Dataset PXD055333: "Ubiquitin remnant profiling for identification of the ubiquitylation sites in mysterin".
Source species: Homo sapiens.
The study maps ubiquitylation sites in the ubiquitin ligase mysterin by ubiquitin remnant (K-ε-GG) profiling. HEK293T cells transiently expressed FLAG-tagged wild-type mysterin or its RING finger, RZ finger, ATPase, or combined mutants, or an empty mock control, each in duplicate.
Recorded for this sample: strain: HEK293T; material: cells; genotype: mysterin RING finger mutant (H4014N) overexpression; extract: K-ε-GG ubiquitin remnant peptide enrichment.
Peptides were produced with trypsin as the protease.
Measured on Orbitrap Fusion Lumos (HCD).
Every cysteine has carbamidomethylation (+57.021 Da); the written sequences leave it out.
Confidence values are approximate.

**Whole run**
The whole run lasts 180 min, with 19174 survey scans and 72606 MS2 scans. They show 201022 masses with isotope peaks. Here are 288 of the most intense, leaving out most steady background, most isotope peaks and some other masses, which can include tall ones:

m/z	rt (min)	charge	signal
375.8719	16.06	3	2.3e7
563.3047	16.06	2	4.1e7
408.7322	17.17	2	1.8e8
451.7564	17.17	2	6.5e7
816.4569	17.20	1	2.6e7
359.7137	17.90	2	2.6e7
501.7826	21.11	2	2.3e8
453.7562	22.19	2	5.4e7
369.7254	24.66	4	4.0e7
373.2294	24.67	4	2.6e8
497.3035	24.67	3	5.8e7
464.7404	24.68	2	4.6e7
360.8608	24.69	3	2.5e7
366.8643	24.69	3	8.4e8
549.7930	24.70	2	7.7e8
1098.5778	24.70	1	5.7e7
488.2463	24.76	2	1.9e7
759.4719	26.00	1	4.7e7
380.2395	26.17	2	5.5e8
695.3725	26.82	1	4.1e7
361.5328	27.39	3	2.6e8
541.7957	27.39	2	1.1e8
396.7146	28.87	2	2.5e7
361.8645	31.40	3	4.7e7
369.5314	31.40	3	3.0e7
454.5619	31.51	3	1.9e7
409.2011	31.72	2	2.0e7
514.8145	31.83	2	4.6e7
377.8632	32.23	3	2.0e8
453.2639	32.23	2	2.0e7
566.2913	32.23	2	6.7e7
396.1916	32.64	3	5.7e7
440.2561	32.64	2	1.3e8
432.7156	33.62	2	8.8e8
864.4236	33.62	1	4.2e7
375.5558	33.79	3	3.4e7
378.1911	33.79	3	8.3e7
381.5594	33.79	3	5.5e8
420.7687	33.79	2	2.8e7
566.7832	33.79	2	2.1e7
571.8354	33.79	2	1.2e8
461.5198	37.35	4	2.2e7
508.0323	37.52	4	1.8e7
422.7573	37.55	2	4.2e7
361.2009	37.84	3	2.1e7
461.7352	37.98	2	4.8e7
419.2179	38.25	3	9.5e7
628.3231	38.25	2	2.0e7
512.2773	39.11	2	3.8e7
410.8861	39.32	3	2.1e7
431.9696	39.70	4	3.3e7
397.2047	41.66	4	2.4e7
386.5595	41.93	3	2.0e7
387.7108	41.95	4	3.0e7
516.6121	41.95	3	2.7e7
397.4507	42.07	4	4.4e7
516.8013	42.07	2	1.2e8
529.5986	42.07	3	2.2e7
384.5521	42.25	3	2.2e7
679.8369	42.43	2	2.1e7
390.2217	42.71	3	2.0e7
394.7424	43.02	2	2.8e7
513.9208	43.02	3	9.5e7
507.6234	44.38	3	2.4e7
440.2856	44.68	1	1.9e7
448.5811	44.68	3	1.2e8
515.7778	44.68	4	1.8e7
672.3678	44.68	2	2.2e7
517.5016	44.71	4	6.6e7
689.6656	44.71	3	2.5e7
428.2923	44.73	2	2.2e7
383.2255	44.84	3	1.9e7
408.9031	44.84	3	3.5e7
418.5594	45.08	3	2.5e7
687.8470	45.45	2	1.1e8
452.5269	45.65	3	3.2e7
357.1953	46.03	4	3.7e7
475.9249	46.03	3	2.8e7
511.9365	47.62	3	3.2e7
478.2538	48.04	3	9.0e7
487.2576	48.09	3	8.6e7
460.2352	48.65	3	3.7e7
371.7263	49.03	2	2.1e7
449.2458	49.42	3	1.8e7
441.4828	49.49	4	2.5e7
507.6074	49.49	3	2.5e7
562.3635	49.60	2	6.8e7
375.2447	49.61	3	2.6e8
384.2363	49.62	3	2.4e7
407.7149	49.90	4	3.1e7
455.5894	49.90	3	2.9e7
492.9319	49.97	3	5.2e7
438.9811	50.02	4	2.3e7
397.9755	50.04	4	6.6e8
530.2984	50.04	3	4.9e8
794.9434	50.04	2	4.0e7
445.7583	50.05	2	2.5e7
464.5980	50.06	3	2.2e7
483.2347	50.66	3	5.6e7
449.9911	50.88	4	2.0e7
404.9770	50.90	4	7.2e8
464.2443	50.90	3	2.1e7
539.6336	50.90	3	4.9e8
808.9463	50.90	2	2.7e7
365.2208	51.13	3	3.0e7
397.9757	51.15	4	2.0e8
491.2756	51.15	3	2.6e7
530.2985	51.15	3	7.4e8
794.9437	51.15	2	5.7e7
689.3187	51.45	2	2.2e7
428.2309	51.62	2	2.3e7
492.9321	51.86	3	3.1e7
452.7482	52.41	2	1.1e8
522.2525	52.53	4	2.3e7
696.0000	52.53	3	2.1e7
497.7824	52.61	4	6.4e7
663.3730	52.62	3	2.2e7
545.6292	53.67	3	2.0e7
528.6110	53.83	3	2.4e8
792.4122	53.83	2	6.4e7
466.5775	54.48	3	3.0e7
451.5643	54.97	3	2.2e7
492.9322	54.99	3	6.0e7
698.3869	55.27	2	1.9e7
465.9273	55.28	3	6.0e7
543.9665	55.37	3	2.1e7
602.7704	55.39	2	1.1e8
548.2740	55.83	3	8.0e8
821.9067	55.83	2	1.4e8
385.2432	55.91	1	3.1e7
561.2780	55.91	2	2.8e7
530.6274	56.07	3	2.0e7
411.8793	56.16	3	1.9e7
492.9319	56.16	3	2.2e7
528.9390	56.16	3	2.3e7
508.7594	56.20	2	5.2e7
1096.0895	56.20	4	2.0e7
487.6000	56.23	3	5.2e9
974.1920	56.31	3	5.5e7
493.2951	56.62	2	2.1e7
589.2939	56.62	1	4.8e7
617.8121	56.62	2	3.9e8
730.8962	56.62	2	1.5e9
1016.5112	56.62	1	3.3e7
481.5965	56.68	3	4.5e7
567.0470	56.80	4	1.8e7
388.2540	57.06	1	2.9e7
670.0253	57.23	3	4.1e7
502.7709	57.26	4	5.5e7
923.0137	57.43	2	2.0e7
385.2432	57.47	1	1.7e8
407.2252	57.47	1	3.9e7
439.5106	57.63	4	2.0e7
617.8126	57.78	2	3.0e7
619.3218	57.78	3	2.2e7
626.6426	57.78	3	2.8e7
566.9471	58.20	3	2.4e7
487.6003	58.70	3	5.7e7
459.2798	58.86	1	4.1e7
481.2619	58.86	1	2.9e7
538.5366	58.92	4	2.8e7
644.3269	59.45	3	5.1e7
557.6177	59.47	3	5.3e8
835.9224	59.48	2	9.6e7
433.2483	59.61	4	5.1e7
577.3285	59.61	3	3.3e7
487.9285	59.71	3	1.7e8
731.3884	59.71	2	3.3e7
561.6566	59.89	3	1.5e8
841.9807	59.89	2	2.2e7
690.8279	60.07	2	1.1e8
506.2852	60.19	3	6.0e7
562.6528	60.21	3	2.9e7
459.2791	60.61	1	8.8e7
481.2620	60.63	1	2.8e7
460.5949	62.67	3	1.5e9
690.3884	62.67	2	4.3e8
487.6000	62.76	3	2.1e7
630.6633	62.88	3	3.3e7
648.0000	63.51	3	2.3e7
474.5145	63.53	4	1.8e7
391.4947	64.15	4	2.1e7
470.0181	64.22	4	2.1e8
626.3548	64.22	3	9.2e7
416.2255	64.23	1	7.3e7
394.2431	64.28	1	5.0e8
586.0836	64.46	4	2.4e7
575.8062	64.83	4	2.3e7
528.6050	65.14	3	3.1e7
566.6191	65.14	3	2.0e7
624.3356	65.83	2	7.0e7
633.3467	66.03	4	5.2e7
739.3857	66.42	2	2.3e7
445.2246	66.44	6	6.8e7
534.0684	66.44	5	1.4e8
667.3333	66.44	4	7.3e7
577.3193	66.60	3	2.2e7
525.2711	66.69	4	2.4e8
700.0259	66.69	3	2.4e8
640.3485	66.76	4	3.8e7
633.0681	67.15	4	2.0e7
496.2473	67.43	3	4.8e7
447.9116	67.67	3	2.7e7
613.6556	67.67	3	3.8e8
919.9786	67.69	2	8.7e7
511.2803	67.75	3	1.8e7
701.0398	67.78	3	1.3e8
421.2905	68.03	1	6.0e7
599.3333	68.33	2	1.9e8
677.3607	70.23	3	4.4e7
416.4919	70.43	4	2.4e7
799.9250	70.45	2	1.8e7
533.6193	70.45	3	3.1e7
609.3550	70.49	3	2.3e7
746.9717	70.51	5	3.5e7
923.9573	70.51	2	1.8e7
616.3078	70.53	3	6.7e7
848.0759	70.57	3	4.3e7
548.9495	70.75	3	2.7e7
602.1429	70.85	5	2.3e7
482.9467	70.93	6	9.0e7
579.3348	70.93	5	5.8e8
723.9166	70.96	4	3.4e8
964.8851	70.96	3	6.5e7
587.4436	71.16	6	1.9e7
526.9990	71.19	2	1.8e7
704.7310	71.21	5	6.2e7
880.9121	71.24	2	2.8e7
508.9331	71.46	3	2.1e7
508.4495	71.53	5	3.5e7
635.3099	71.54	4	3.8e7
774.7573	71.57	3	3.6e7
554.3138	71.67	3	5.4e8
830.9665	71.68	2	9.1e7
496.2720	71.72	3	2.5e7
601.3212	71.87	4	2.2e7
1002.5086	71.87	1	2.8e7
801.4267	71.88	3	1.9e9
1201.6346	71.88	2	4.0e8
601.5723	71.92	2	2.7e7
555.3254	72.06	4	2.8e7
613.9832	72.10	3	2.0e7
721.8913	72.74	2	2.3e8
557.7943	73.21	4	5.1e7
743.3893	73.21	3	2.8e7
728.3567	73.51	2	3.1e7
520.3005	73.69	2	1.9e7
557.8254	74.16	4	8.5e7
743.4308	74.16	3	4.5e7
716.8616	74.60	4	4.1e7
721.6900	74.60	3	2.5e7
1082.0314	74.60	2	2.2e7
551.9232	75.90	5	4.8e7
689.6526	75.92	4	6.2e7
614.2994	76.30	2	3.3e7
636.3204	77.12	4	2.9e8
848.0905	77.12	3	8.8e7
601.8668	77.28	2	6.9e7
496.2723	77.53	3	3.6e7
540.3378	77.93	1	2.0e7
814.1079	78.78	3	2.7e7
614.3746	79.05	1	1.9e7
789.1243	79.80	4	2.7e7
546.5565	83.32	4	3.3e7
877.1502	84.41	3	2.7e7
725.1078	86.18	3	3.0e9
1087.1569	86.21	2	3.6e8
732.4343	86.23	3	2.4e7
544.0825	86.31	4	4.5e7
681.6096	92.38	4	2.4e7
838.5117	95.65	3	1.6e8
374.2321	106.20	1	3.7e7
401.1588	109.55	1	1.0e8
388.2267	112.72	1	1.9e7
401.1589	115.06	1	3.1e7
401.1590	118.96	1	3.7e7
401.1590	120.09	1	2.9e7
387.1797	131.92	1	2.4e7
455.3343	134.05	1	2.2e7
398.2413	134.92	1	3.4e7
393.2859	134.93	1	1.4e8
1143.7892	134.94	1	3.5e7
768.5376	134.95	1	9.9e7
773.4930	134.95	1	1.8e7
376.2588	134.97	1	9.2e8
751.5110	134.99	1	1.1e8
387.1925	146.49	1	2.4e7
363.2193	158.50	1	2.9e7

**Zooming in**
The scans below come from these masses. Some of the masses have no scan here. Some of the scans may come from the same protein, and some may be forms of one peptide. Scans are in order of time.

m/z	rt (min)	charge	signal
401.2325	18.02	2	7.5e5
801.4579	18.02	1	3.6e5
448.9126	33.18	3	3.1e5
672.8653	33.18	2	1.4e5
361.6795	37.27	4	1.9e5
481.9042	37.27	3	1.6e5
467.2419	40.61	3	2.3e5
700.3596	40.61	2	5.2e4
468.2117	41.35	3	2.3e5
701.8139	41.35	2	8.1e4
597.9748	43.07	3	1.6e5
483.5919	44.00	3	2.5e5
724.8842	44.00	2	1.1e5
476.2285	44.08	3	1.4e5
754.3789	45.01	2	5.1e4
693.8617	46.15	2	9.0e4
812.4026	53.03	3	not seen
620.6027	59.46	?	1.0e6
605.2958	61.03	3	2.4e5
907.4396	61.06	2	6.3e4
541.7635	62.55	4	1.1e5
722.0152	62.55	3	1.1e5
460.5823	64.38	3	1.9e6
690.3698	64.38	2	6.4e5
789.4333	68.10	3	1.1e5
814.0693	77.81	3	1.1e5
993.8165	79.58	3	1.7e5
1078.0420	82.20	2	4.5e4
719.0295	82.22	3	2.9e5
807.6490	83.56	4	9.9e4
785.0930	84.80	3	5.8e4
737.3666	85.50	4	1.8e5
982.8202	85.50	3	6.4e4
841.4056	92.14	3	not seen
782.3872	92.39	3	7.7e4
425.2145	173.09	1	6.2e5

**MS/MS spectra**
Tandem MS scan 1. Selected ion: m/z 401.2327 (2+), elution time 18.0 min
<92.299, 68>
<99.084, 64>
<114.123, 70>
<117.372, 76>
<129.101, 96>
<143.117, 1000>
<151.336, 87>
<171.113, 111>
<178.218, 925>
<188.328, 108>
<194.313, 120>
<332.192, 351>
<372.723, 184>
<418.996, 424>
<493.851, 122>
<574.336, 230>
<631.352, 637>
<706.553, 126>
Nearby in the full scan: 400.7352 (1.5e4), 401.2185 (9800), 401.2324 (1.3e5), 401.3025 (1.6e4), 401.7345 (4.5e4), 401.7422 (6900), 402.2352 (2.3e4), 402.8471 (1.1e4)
Peptide: GLGK(+114.04)GGAK (0.98)
Fragment annotation: 332.192 = y4, 574.336 = y5, 631.352 = y6, 372.723 = y7++, 171.113 = b2, 129.101 = y1-H2O, 143.117 = a2

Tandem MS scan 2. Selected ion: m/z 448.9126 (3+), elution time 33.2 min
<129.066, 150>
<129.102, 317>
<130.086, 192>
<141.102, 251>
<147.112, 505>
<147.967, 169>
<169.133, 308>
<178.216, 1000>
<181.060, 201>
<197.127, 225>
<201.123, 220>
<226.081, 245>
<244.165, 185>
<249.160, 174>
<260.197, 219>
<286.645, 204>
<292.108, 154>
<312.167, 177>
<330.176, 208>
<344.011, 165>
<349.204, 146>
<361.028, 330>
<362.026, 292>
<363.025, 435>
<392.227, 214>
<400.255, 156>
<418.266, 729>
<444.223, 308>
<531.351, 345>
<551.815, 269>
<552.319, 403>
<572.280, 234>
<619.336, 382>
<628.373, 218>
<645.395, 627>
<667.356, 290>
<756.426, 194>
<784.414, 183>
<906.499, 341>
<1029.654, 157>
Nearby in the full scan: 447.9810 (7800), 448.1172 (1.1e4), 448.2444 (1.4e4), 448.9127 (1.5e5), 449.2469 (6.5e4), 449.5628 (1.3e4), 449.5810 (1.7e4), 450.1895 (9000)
Peptide: K(+114.04)SNQQNLGTIK (0.99)
Fragment annotation: 147.112 = y1, 260.197 = y2, 418.266 = y4, 531.351 = y5, 645.395 = y6, 330.176 = b2, 444.223 = b3, 572.280 = b4, 286.645 = b4++, 129.102 = y1-H2O, 130.086 = y1-NH3, 400.255 = y4-H2O, 201.123 = y4-NH3++, 628.373 = y6-NH3, 756.426 = y7-NH3, 312.167 = b2-H2O

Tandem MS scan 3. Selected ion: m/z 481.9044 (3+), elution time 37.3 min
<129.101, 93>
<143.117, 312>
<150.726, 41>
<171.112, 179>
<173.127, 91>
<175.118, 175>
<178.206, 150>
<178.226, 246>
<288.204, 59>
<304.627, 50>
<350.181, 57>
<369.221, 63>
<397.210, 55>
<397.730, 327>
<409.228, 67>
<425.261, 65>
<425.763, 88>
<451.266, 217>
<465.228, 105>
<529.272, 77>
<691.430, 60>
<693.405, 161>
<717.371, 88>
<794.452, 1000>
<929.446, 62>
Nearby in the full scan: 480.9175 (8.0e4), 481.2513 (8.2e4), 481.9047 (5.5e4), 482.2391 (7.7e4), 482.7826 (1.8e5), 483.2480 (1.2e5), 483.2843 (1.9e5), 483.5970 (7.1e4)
Peptide: QK(+114.04)GSPDEYHLR (0.99)
Fragment annotation: 175.118 = y1, 288.204 = y2, 425.261 = y3, 717.371 = y5, 929.446 = y7, 465.228 = y7++, 350.181 = y5-H2O++

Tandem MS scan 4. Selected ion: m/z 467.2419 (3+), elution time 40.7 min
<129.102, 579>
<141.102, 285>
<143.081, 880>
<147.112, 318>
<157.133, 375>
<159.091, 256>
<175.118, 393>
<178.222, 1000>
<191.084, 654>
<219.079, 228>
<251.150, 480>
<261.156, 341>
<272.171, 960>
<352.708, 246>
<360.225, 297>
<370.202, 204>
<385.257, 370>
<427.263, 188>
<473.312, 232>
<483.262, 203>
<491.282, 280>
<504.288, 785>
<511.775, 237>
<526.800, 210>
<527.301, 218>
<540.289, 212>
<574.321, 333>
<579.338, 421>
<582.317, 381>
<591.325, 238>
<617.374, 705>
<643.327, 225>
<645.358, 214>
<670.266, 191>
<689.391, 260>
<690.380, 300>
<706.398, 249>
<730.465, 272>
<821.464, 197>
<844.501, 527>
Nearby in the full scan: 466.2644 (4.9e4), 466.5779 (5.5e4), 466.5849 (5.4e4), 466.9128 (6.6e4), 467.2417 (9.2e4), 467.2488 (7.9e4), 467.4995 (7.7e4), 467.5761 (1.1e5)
Peptide: SMEAHNILSK(+114.04)R (0.99)
Fragment annotation: 175.118 = y1, 504.288 = y3, 617.374 = y4, 730.465 = y5, 844.501 = y6, 491.282 = y7++, 526.800 = y8++, 591.325 = y9++, 219.079 = b2, 670.266 = b6, 582.317 = y9-H2O++, 191.084 = a2, 527.301 = y8++ M+1

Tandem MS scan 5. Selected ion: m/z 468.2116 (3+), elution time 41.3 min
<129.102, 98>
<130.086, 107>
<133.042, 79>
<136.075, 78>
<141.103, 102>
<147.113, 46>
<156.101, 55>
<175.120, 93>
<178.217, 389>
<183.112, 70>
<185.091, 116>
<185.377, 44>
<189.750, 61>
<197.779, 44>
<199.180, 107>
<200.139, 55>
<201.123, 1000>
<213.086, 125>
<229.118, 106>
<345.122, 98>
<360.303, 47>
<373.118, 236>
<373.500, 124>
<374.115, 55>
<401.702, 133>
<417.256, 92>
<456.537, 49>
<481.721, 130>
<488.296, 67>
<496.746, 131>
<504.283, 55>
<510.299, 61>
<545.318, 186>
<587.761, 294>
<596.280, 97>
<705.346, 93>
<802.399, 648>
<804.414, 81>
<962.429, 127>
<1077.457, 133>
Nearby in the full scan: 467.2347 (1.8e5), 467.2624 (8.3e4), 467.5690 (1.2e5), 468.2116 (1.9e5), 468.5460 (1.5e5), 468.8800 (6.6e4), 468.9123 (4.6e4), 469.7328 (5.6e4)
Peptide: DIPDCPCGAK(+114.04)R (0.99)
Fragment annotation: 175.120 = y1, 417.256 = y2, 488.296 = y3, 545.318 = y4, 705.346 = y5, 802.399 = y6, 401.702 = y6++, 962.429 = y7, 481.721 = y7++, 1077.457 = y8, 587.761 = y9++, 229.118 = b2, 201.123 = a2, 185.091 = internal PD-CO, 213.086 = internal PD, 373.118 = internal PDC, 133.042 = Imm-C(cam)

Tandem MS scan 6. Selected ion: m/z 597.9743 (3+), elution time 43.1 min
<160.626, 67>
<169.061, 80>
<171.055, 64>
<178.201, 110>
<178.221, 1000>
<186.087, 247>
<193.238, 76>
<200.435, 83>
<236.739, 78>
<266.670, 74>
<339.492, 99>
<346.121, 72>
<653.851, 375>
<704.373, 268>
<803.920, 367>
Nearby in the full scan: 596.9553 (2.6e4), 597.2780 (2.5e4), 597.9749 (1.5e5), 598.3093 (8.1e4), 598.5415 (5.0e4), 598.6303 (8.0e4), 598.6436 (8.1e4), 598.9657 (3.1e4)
Peptide: GQAQTPDGHADK(+114.04)ALLR (0.60)
Fragment annotation: 653.851 = y11++, 704.373 = y12++, 803.920 = y14++, 186.087 = b2, 169.061 = b2-NH3

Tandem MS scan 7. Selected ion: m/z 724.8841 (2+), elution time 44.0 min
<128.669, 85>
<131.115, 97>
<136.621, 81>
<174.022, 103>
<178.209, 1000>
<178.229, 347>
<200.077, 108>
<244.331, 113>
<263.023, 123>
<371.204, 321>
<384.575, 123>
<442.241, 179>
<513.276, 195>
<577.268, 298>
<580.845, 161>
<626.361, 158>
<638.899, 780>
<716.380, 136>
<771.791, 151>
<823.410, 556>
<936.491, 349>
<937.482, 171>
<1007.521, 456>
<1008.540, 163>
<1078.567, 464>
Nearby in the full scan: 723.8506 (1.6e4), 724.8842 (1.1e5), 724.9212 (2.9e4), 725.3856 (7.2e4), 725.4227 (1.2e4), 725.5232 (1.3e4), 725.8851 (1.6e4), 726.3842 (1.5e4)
Peptide: AGK(+114.04)AALFVSNNSR (0.90)
Fragment annotation: 577.268 = y5, 823.410 = y7, 936.491 = y8, 1007.521 = y9, 1078.567 = y10, 371.204 = b3, 442.241 = b4, 513.276 = b5, 626.361 = b6, 716.380 = p-NH3++

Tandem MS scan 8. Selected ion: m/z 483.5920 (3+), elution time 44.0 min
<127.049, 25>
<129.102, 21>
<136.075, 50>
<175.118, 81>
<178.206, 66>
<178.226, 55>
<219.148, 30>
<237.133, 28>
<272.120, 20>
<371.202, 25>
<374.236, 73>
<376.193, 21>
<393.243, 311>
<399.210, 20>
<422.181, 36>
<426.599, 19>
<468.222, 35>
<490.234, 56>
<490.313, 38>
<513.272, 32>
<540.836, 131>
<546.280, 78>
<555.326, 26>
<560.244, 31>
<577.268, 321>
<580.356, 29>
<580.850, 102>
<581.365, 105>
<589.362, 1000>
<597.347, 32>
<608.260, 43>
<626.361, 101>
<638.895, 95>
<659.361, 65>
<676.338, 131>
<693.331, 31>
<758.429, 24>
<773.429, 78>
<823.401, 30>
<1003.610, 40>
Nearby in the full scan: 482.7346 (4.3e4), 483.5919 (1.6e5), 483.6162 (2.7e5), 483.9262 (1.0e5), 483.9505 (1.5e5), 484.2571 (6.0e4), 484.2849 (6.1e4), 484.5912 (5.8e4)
The same neutral mass as scan 7, in a different charge state and at about the same time. Recurring here: that scan's b3, b5, b6, y5 and y7.
Peptide: AGK(+114.04)AALFVSNNSR (0.99)
Fragment annotation: 175.118 = y1, 376.193 = y3, 490.234 = y4, 577.268 = y5, 676.338 = y6, 823.401 = y7, 371.202 = b3, 513.272 = b5, 626.361 = b6, 773.429 = b7, 560.244 = y5-NH3

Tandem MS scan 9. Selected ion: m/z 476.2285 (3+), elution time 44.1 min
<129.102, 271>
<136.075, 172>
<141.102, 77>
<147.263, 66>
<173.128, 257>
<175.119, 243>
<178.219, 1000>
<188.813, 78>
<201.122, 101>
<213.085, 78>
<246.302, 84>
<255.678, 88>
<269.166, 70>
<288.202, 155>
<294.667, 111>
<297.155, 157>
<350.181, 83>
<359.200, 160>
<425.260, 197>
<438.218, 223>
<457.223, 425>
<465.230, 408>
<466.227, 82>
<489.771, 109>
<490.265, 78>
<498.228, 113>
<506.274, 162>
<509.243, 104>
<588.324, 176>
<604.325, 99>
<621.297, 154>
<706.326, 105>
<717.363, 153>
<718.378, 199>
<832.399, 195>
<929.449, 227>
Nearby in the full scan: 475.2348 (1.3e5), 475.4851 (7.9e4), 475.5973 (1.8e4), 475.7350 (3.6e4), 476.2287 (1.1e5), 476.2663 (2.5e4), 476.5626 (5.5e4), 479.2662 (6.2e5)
Against scan 3, the neutral mass is about 17.03 Da lighter. Recurring here: scan 3's y1, y2, y3, y5, y7 and y7++.
Peptide: (-17.03)-QK(+114.04)GSPDEYHLR (0.99)
Fragment annotation: 175.119 = y1, 288.202 = y2, 425.260 = y3, 588.324 = y4, 294.667 = y4++, 717.363 = y5, 832.399 = y6, 929.449 = y7, 465.230 = y7++, 498.228 = b4, 350.181 = y5-H2O++, 136.075 = Imm-Y

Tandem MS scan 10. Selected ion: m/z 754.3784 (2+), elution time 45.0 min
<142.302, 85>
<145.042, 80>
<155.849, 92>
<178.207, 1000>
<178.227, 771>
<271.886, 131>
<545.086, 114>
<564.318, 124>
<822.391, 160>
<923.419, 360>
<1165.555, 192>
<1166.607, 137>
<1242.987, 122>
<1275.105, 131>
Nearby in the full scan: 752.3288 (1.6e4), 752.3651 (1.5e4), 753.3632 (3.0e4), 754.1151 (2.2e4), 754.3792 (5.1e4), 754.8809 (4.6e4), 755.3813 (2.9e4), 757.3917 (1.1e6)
Peptide: SALAK(+114.04)TFQDEQR (0.60)
Fragment annotation: 923.419 = y7, 1165.555 = y8

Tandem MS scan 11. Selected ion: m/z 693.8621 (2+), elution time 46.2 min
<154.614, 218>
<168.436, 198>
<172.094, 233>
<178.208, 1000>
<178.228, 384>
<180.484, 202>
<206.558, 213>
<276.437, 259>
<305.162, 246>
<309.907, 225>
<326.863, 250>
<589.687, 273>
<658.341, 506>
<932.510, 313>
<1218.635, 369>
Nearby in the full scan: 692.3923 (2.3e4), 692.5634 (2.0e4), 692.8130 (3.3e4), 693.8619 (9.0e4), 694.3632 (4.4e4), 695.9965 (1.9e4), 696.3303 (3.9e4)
Peptide: APNTAELK(+114.04)ICR (0.80)
Fragment annotation: 932.510 = y6, 1218.635 = y9, 658.341 = y10++

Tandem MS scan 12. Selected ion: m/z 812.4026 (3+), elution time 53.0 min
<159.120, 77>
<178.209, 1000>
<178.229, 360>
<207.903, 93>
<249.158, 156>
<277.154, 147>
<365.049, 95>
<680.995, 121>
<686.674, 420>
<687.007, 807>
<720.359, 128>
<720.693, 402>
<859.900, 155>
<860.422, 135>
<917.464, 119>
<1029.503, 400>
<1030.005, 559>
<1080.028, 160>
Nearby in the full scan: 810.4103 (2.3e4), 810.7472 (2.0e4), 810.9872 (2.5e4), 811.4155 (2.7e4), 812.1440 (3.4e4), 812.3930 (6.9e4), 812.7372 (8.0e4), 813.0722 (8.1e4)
Peptide: YLTPK(+114.04)SQFGSASHSEAVQEVR (0.60)
Fragment annotation: 917.464 = y8, 859.900 = y16++, 1029.503 = y18++, 686.674 = y18+++, 1080.028 = y19++, 277.154 = b2, 249.158 = a2, 687.007 = y18+++ M+1, 1030.005 = y18++ M+1

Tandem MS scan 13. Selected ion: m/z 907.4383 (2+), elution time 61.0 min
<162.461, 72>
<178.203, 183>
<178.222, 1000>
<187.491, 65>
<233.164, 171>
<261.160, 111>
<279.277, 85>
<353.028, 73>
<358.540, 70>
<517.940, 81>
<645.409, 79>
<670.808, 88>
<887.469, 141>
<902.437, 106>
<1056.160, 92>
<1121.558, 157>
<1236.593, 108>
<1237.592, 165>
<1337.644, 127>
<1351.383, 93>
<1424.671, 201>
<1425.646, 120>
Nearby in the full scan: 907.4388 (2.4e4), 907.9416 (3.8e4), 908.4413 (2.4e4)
Peptide: FLESTDSFNNELK(+114.04)R (0.90)
Fragment annotation: 887.469 = y6, 1121.558 = y8, 1236.593 = y9, 1337.644 = y10, 1424.671 = y11, 261.160 = b2, 233.164 = a2

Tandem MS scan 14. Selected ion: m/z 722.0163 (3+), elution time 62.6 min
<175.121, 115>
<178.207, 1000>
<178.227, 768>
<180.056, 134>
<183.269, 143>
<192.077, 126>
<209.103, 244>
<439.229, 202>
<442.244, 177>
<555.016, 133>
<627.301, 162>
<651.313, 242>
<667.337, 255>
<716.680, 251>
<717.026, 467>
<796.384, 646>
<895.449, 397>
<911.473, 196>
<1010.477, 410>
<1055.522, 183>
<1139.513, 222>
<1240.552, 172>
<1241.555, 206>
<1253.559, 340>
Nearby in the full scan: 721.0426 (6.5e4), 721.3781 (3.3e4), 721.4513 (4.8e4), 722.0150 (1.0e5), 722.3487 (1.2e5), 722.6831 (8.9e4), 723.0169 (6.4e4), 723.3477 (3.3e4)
Peptide: HAAK(+114.04)ELFNEDVEEVTYR (0.99)
Fragment annotation: 175.121 = y1, 439.229 = y3, 667.337 = y5, 796.384 = y6, 895.449 = y7, 1010.477 = y8, 1139.513 = y9, 1253.559 = y10, 209.103 = b2, 651.313 = b5, 911.473 = b7

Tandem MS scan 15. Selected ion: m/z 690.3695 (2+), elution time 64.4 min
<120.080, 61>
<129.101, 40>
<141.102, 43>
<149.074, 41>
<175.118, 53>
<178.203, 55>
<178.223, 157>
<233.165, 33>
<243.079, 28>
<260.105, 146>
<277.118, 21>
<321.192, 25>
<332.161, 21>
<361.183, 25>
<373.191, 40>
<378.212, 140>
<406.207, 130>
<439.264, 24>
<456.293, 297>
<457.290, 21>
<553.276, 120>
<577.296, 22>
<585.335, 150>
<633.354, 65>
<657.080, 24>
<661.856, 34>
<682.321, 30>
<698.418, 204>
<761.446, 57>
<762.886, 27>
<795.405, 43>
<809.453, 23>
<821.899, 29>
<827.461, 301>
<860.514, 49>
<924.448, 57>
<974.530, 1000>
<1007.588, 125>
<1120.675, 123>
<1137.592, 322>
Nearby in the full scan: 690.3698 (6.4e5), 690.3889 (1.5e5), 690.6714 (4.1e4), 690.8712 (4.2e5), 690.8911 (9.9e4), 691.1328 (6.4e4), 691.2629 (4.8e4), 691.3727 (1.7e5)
Peptide: K(+114.04)YFELEPLAR (0.99)
Fragment annotation: 175.118 = y1, 456.293 = y4, 585.335 = y5, 698.418 = y6, 827.461 = y7, 974.530 = y8, 1137.592 = y9, 406.207 = b2, 553.276 = b3, 682.321 = b4, 795.405 = b5, 924.448 = b6, 439.264 = y4-NH3, 809.453 = y7-H2O, 378.212 = a2, 277.118 = internal FE, 120.080 = Imm-F

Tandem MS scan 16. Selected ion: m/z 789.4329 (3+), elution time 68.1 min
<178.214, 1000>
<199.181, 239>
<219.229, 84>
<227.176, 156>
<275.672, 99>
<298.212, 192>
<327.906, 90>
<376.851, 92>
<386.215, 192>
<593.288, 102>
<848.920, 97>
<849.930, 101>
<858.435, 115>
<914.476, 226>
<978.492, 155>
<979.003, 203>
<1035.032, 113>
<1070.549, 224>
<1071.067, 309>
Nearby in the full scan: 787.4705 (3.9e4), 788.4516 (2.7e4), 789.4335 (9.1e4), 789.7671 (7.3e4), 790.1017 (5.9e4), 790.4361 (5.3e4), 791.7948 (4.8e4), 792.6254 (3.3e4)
Peptide: LLALQLQKEVDK(+114.04)EQMVPNR (0.50) or LLALQLQK(+114.04)EVDKEQMVPNR (0.40)
Fragment annotation for the first candidate: 386.215 = y3, 914.476 = y14++, 978.492 = y15++, 1035.032 = y16++, 1070.549 = y17++, 227.176 = b2, 298.212 = b3, 848.920 = y13-H2O++, 199.181 = a2

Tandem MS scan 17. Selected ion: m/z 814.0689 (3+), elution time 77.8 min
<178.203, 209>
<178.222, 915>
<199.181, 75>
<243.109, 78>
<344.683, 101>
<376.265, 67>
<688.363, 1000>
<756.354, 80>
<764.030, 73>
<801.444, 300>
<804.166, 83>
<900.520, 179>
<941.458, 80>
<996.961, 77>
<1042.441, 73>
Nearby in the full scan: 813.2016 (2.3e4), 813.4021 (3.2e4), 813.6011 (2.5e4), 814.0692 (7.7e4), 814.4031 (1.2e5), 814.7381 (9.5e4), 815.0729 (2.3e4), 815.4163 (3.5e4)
Peptide: GIFNQFQCSSEK(+114.04)VLPSDTLR (0.60)
Fragment annotation: 688.363 = y6, 344.683 = y6++, 801.444 = y7, 900.520 = y8, 243.109 = internal NQ

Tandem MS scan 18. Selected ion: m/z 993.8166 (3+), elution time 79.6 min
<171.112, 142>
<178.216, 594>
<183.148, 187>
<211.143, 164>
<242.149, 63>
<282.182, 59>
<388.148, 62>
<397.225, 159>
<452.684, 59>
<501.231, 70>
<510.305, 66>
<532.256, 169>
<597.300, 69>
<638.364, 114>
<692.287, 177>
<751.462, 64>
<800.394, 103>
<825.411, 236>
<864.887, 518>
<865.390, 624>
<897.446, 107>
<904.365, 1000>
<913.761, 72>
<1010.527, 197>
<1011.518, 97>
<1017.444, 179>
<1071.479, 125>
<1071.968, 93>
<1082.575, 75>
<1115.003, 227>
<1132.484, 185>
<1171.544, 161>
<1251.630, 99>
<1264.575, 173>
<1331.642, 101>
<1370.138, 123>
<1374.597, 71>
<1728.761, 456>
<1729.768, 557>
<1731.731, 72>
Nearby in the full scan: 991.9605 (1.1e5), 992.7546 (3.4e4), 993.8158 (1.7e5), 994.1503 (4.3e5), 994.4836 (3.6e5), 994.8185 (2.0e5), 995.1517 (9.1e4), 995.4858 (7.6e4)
Peptide: GIAPIWISGENIPQEK(+114.04)DIPDCPCGAK (0.99)
Fragment annotation: 532.256 = y5, 692.287 = y6, 904.365 = y8, 452.684 = y8++, 1017.444 = y9, 1132.484 = y10, 1374.597 = y11, 1728.761 = y14, 864.887 = y14++, 1071.479 = y18++, 1115.003 = y19++, 1171.544 = y20++, 1264.575 = y21++, 171.112 = b2, 242.149 = b3, 638.364 = b6, 183.148 = internal PI-CO, 211.143 = internal PI, 282.182 = internal IAP, 388.148 = internal SGEN, 397.225 = internal PIW, 510.305 = internal PIWI, 597.300 = internal PQEK(+114.04), 825.411 = internal PQEK(+114.04)DI, 865.390 = y14++ M+1, 1729.768 = y14 M+1

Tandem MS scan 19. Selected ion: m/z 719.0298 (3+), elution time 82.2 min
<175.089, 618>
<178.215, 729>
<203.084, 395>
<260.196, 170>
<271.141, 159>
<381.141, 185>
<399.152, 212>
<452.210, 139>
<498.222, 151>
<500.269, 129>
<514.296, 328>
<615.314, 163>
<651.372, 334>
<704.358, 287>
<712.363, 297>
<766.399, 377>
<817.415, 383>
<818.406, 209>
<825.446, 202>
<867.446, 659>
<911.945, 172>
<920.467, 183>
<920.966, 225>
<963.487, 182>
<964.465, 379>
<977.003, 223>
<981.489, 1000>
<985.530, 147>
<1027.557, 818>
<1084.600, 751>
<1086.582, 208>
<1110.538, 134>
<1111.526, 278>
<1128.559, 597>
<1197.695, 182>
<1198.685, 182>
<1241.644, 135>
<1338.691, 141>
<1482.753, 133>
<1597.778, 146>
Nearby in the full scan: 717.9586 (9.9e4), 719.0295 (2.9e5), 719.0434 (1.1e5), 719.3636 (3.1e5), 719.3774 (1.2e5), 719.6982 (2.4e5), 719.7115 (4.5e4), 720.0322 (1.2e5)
Peptide: AMLK(+114.04)DSGPLFNTDYDILK (0.99)
Fragment annotation: 260.196 = y2, 651.372 = y5, 766.399 = y6, 867.446 = y7, 981.489 = y8, 1128.559 = y9, 1241.644 = y10, 1338.691 = y11, 1482.753 = y13, 1597.778 = y14, 920.467 = y15++, 977.003 = y16++, 203.084 = b2, 963.487 = y8-H2O, 964.465 = y8-NH3, 1110.538 = y9-H2O, 1111.526 = y9-NH3, 911.945 = y15-NH3++, 271.141 = b4-NH3++, 175.089 = a2, 920.966 = y15++ M+1

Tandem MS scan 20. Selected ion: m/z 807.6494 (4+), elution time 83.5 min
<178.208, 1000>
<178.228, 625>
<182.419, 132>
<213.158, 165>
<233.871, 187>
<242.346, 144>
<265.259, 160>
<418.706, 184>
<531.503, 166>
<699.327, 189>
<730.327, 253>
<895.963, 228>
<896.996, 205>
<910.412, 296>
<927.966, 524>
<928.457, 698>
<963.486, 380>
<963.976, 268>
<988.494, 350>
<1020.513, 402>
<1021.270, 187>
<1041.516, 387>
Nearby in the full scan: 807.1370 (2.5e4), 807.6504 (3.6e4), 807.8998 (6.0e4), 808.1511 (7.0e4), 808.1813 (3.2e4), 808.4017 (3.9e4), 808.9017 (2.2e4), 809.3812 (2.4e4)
Peptide: WFTHASPTLFNAGTNRPQLSSCFLLSM(+15.99)K (0.60)
Fragment annotation: 927.966 = y16++, 963.486 = y17++, 1020.513 = y18++, 730.327 = b6, 1041.516 = b9, 895.963 = y16-CH4SO++, 910.412 = b8-H2O

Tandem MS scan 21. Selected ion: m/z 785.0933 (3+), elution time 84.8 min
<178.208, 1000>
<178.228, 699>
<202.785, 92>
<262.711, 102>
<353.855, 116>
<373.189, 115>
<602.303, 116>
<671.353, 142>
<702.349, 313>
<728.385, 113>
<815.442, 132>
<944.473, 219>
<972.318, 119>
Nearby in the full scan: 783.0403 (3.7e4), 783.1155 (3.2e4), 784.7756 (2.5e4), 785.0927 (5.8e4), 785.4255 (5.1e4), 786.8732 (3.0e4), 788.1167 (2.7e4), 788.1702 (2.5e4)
Peptide: AVPFQNAILNVK(+114.04)ELGGADNIR (0.60)
Fragment annotation: 702.349 = y7, 815.442 = y8, 944.473 = y9, 728.385 = b7, 373.189 = internal PFQ, 671.353 = internal PFQNAI

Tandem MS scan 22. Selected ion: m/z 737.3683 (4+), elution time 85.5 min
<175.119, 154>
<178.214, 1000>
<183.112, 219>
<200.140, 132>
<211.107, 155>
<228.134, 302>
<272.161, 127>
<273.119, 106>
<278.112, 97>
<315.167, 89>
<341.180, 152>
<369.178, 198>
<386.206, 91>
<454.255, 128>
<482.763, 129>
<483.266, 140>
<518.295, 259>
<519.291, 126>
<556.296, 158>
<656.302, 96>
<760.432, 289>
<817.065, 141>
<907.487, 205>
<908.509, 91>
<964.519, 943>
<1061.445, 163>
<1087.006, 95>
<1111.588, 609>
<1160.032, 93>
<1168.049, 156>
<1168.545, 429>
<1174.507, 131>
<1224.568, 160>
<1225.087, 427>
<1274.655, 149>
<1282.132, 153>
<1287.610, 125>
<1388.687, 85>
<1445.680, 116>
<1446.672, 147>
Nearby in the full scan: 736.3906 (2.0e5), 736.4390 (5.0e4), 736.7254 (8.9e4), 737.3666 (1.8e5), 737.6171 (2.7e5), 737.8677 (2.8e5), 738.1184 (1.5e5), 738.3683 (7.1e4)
Peptide: LNSAIIYDRDFSYNYFGFK(+114.04)TLER (0.99)
Fragment annotation: 175.119 = y1, 518.295 = y4, 760.432 = y5, 907.487 = y6, 454.255 = y6++, 964.519 = y7, 482.763 = y7++, 1111.588 = y8, 556.296 = y8++, 1274.655 = y9, 1388.687 = y10, 1168.049 = y17++, 1224.568 = y18++, 228.134 = b2, 315.167 = b3, 386.206 = b4, 211.107 = b2-NH3, 369.178 = b4-NH3, 200.140 = a2, 272.161 = internal SAI, 273.119 = internal NSA, 278.112 = internal YN, 483.266 = y7++ M+1

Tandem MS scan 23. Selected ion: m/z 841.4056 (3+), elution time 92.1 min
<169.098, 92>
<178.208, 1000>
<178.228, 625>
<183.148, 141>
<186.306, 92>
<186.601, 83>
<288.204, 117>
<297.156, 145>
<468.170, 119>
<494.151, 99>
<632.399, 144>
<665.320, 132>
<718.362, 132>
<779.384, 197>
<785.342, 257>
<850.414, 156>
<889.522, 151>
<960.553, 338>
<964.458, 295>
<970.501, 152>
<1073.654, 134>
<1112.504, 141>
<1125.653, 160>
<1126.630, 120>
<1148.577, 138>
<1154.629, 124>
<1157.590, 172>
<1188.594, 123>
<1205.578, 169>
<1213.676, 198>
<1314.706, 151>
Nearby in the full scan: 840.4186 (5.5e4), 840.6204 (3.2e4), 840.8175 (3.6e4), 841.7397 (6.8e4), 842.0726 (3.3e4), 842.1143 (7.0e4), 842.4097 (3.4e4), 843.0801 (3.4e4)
Peptide: EK(+114.04)PSPSMFGELLQNASTMGDLR (0.90)
Fragment annotation: 288.204 = y2, 779.384 = y7, 850.414 = y8, 964.458 = y9, 1205.578 = y11, 186.601 = b2++, 1188.594 = y11-NH3

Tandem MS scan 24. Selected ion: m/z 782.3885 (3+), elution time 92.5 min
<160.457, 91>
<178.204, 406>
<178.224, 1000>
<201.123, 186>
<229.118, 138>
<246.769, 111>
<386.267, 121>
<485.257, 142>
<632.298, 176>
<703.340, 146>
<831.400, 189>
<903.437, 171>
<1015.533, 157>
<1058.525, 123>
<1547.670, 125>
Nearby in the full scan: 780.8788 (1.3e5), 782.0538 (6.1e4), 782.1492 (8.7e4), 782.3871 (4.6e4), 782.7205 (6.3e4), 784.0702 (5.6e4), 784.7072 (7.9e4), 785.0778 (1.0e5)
Peptide: VEVDMEK(+114.04)IAAEIAQAEEQAR via the M+1 peak (0.90)
Fragment annotation: 632.298 = y5, 703.340 = y6, 831.400 = y7, 1015.533 = y9, 229.118 = b2, 1058.525 = b8, 201.123 = a2

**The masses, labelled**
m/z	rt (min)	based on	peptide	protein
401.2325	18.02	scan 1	GLGK(+114.04)GGAK	H4C1 (or a close relative)
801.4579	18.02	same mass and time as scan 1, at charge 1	GLGK(+114.04)GGAK	H4C1 (or a close relative)
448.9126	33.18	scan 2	K(+114.04)SNQQNLGTIK	RRM1
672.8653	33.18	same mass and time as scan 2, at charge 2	K(+114.04)SNQQNLGTIK	RRM1
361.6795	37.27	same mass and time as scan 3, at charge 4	QK(+114.04)GSPDEYHLR	RNF168
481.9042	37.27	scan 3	QK(+114.04)GSPDEYHLR	RNF168
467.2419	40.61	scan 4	SMEAHNILSK(+114.04)R	SSU72
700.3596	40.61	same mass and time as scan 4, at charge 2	SMEAHNILSK(+114.04)R	SSU72
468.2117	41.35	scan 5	DIPDCPCGAK(+114.04)R	PDCD2
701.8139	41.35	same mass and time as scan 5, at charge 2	DIPDCPCGAK(+114.04)R	PDCD2
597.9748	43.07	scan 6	GQAQTPDGHADK(+114.04)ALLR (uncertain)	NARF, if the peptide is right
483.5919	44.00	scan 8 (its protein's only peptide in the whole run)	AGK(+114.04)AALFVSNNSR	PDXP (rests on one peptide)
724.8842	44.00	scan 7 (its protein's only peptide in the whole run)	AGK(+114.04)AALFVSNNSR	PDXP (rests on one peptide)
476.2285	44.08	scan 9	(-17.03)-QK(+114.04)GSPDEYHLR	RNF168
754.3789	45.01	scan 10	SALAK(+114.04)TFQDEQR (uncertain)	USP54, if the peptide is right
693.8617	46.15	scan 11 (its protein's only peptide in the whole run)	APNTAELK(+114.04)ICR (uncertain)	RELA, if the peptide is right (rests on one peptide)
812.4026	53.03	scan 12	YLTPK(+114.04)SQFGSASHSEAVQEVR (uncertain)	RNF168, if the peptide is right
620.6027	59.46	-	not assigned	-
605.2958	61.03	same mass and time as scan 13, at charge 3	FLESTDSFNNELK(+114.04)R	SMARCE1
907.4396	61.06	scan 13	FLESTDSFNNELK(+114.04)R	SMARCE1
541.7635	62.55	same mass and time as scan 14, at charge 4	HAAK(+114.04)ELFNEDVEEVTYR	NARF
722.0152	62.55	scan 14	HAAK(+114.04)ELFNEDVEEVTYR	NARF
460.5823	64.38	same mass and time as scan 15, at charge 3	K(+114.04)YFELEPLAR	ARL15
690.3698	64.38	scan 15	K(+114.04)YFELEPLAR	ARL15
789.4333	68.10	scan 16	LLALQLQKEVDK(+114.04)EQMVPNR (site uncertain)	RNF168
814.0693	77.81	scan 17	GIFNQFQCSSEK(+114.04)VLPSDTLR (uncertain)	USP54, if the peptide is right
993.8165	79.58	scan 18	GIAPIWISGENIPQEK(+114.04)DIPDCPCGAK	PDCD2
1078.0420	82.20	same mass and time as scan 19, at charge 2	AMLK(+114.04)DSGPLFNTDYDILK	POLD3
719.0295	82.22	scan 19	AMLK(+114.04)DSGPLFNTDYDILK	POLD3
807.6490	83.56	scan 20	WFTHASPTLFNAGTNRPQLSSCFLLSM(+15.99)K (uncertain)	RRM1, if the peptide is right
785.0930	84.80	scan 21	AVPFQNAILNVK(+114.04)ELGGADNIR (uncertain)	ARL15, if the peptide is right
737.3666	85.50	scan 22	LNSAIIYDRDFSYNYFGFK(+114.04)TLER	RRM1
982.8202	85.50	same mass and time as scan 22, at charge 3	LNSAIIYDRDFSYNYFGFK(+114.04)TLER	RRM1
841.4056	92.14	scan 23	EK(+114.04)PSPSMFGELLQNASTMGDLR	USP54
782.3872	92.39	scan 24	VEVDMEK(+114.04)IAAEIAQAEEQAR via the M+1 peak	SMARCE1
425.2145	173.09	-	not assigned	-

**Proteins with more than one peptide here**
- Scans 2 and 22: 2 peptides of Ribonucleoside-diphosphate reductase large subunit (RRM1, P23921). These scans cover residues 131-153 and 414-424 of its 792 residues. Scan 20 may belong here too.
- Scans 3, 9 and 16: 2 peptides of E3 ubiquitin-protein ligase RNF168 (RNF168, Q8IYW5). These scans cover residues 448-477 of its 571 residues. Scan 12 may belong here too.
- Scans 5 and 18: 2 peptides of Programmed cell death protein 2 (PDCD2, Q16342). These scans cover residues 261-287 of its 344 residues.
- Scans 13 and 24: 2 peptides of SWI/SNF-related matrix-associated actin-dependent regulator of chromatin subfamily E member 1 (SMARCE1, Q969G3). These scans cover residues 259-272 and 278-297 of its 411 residues.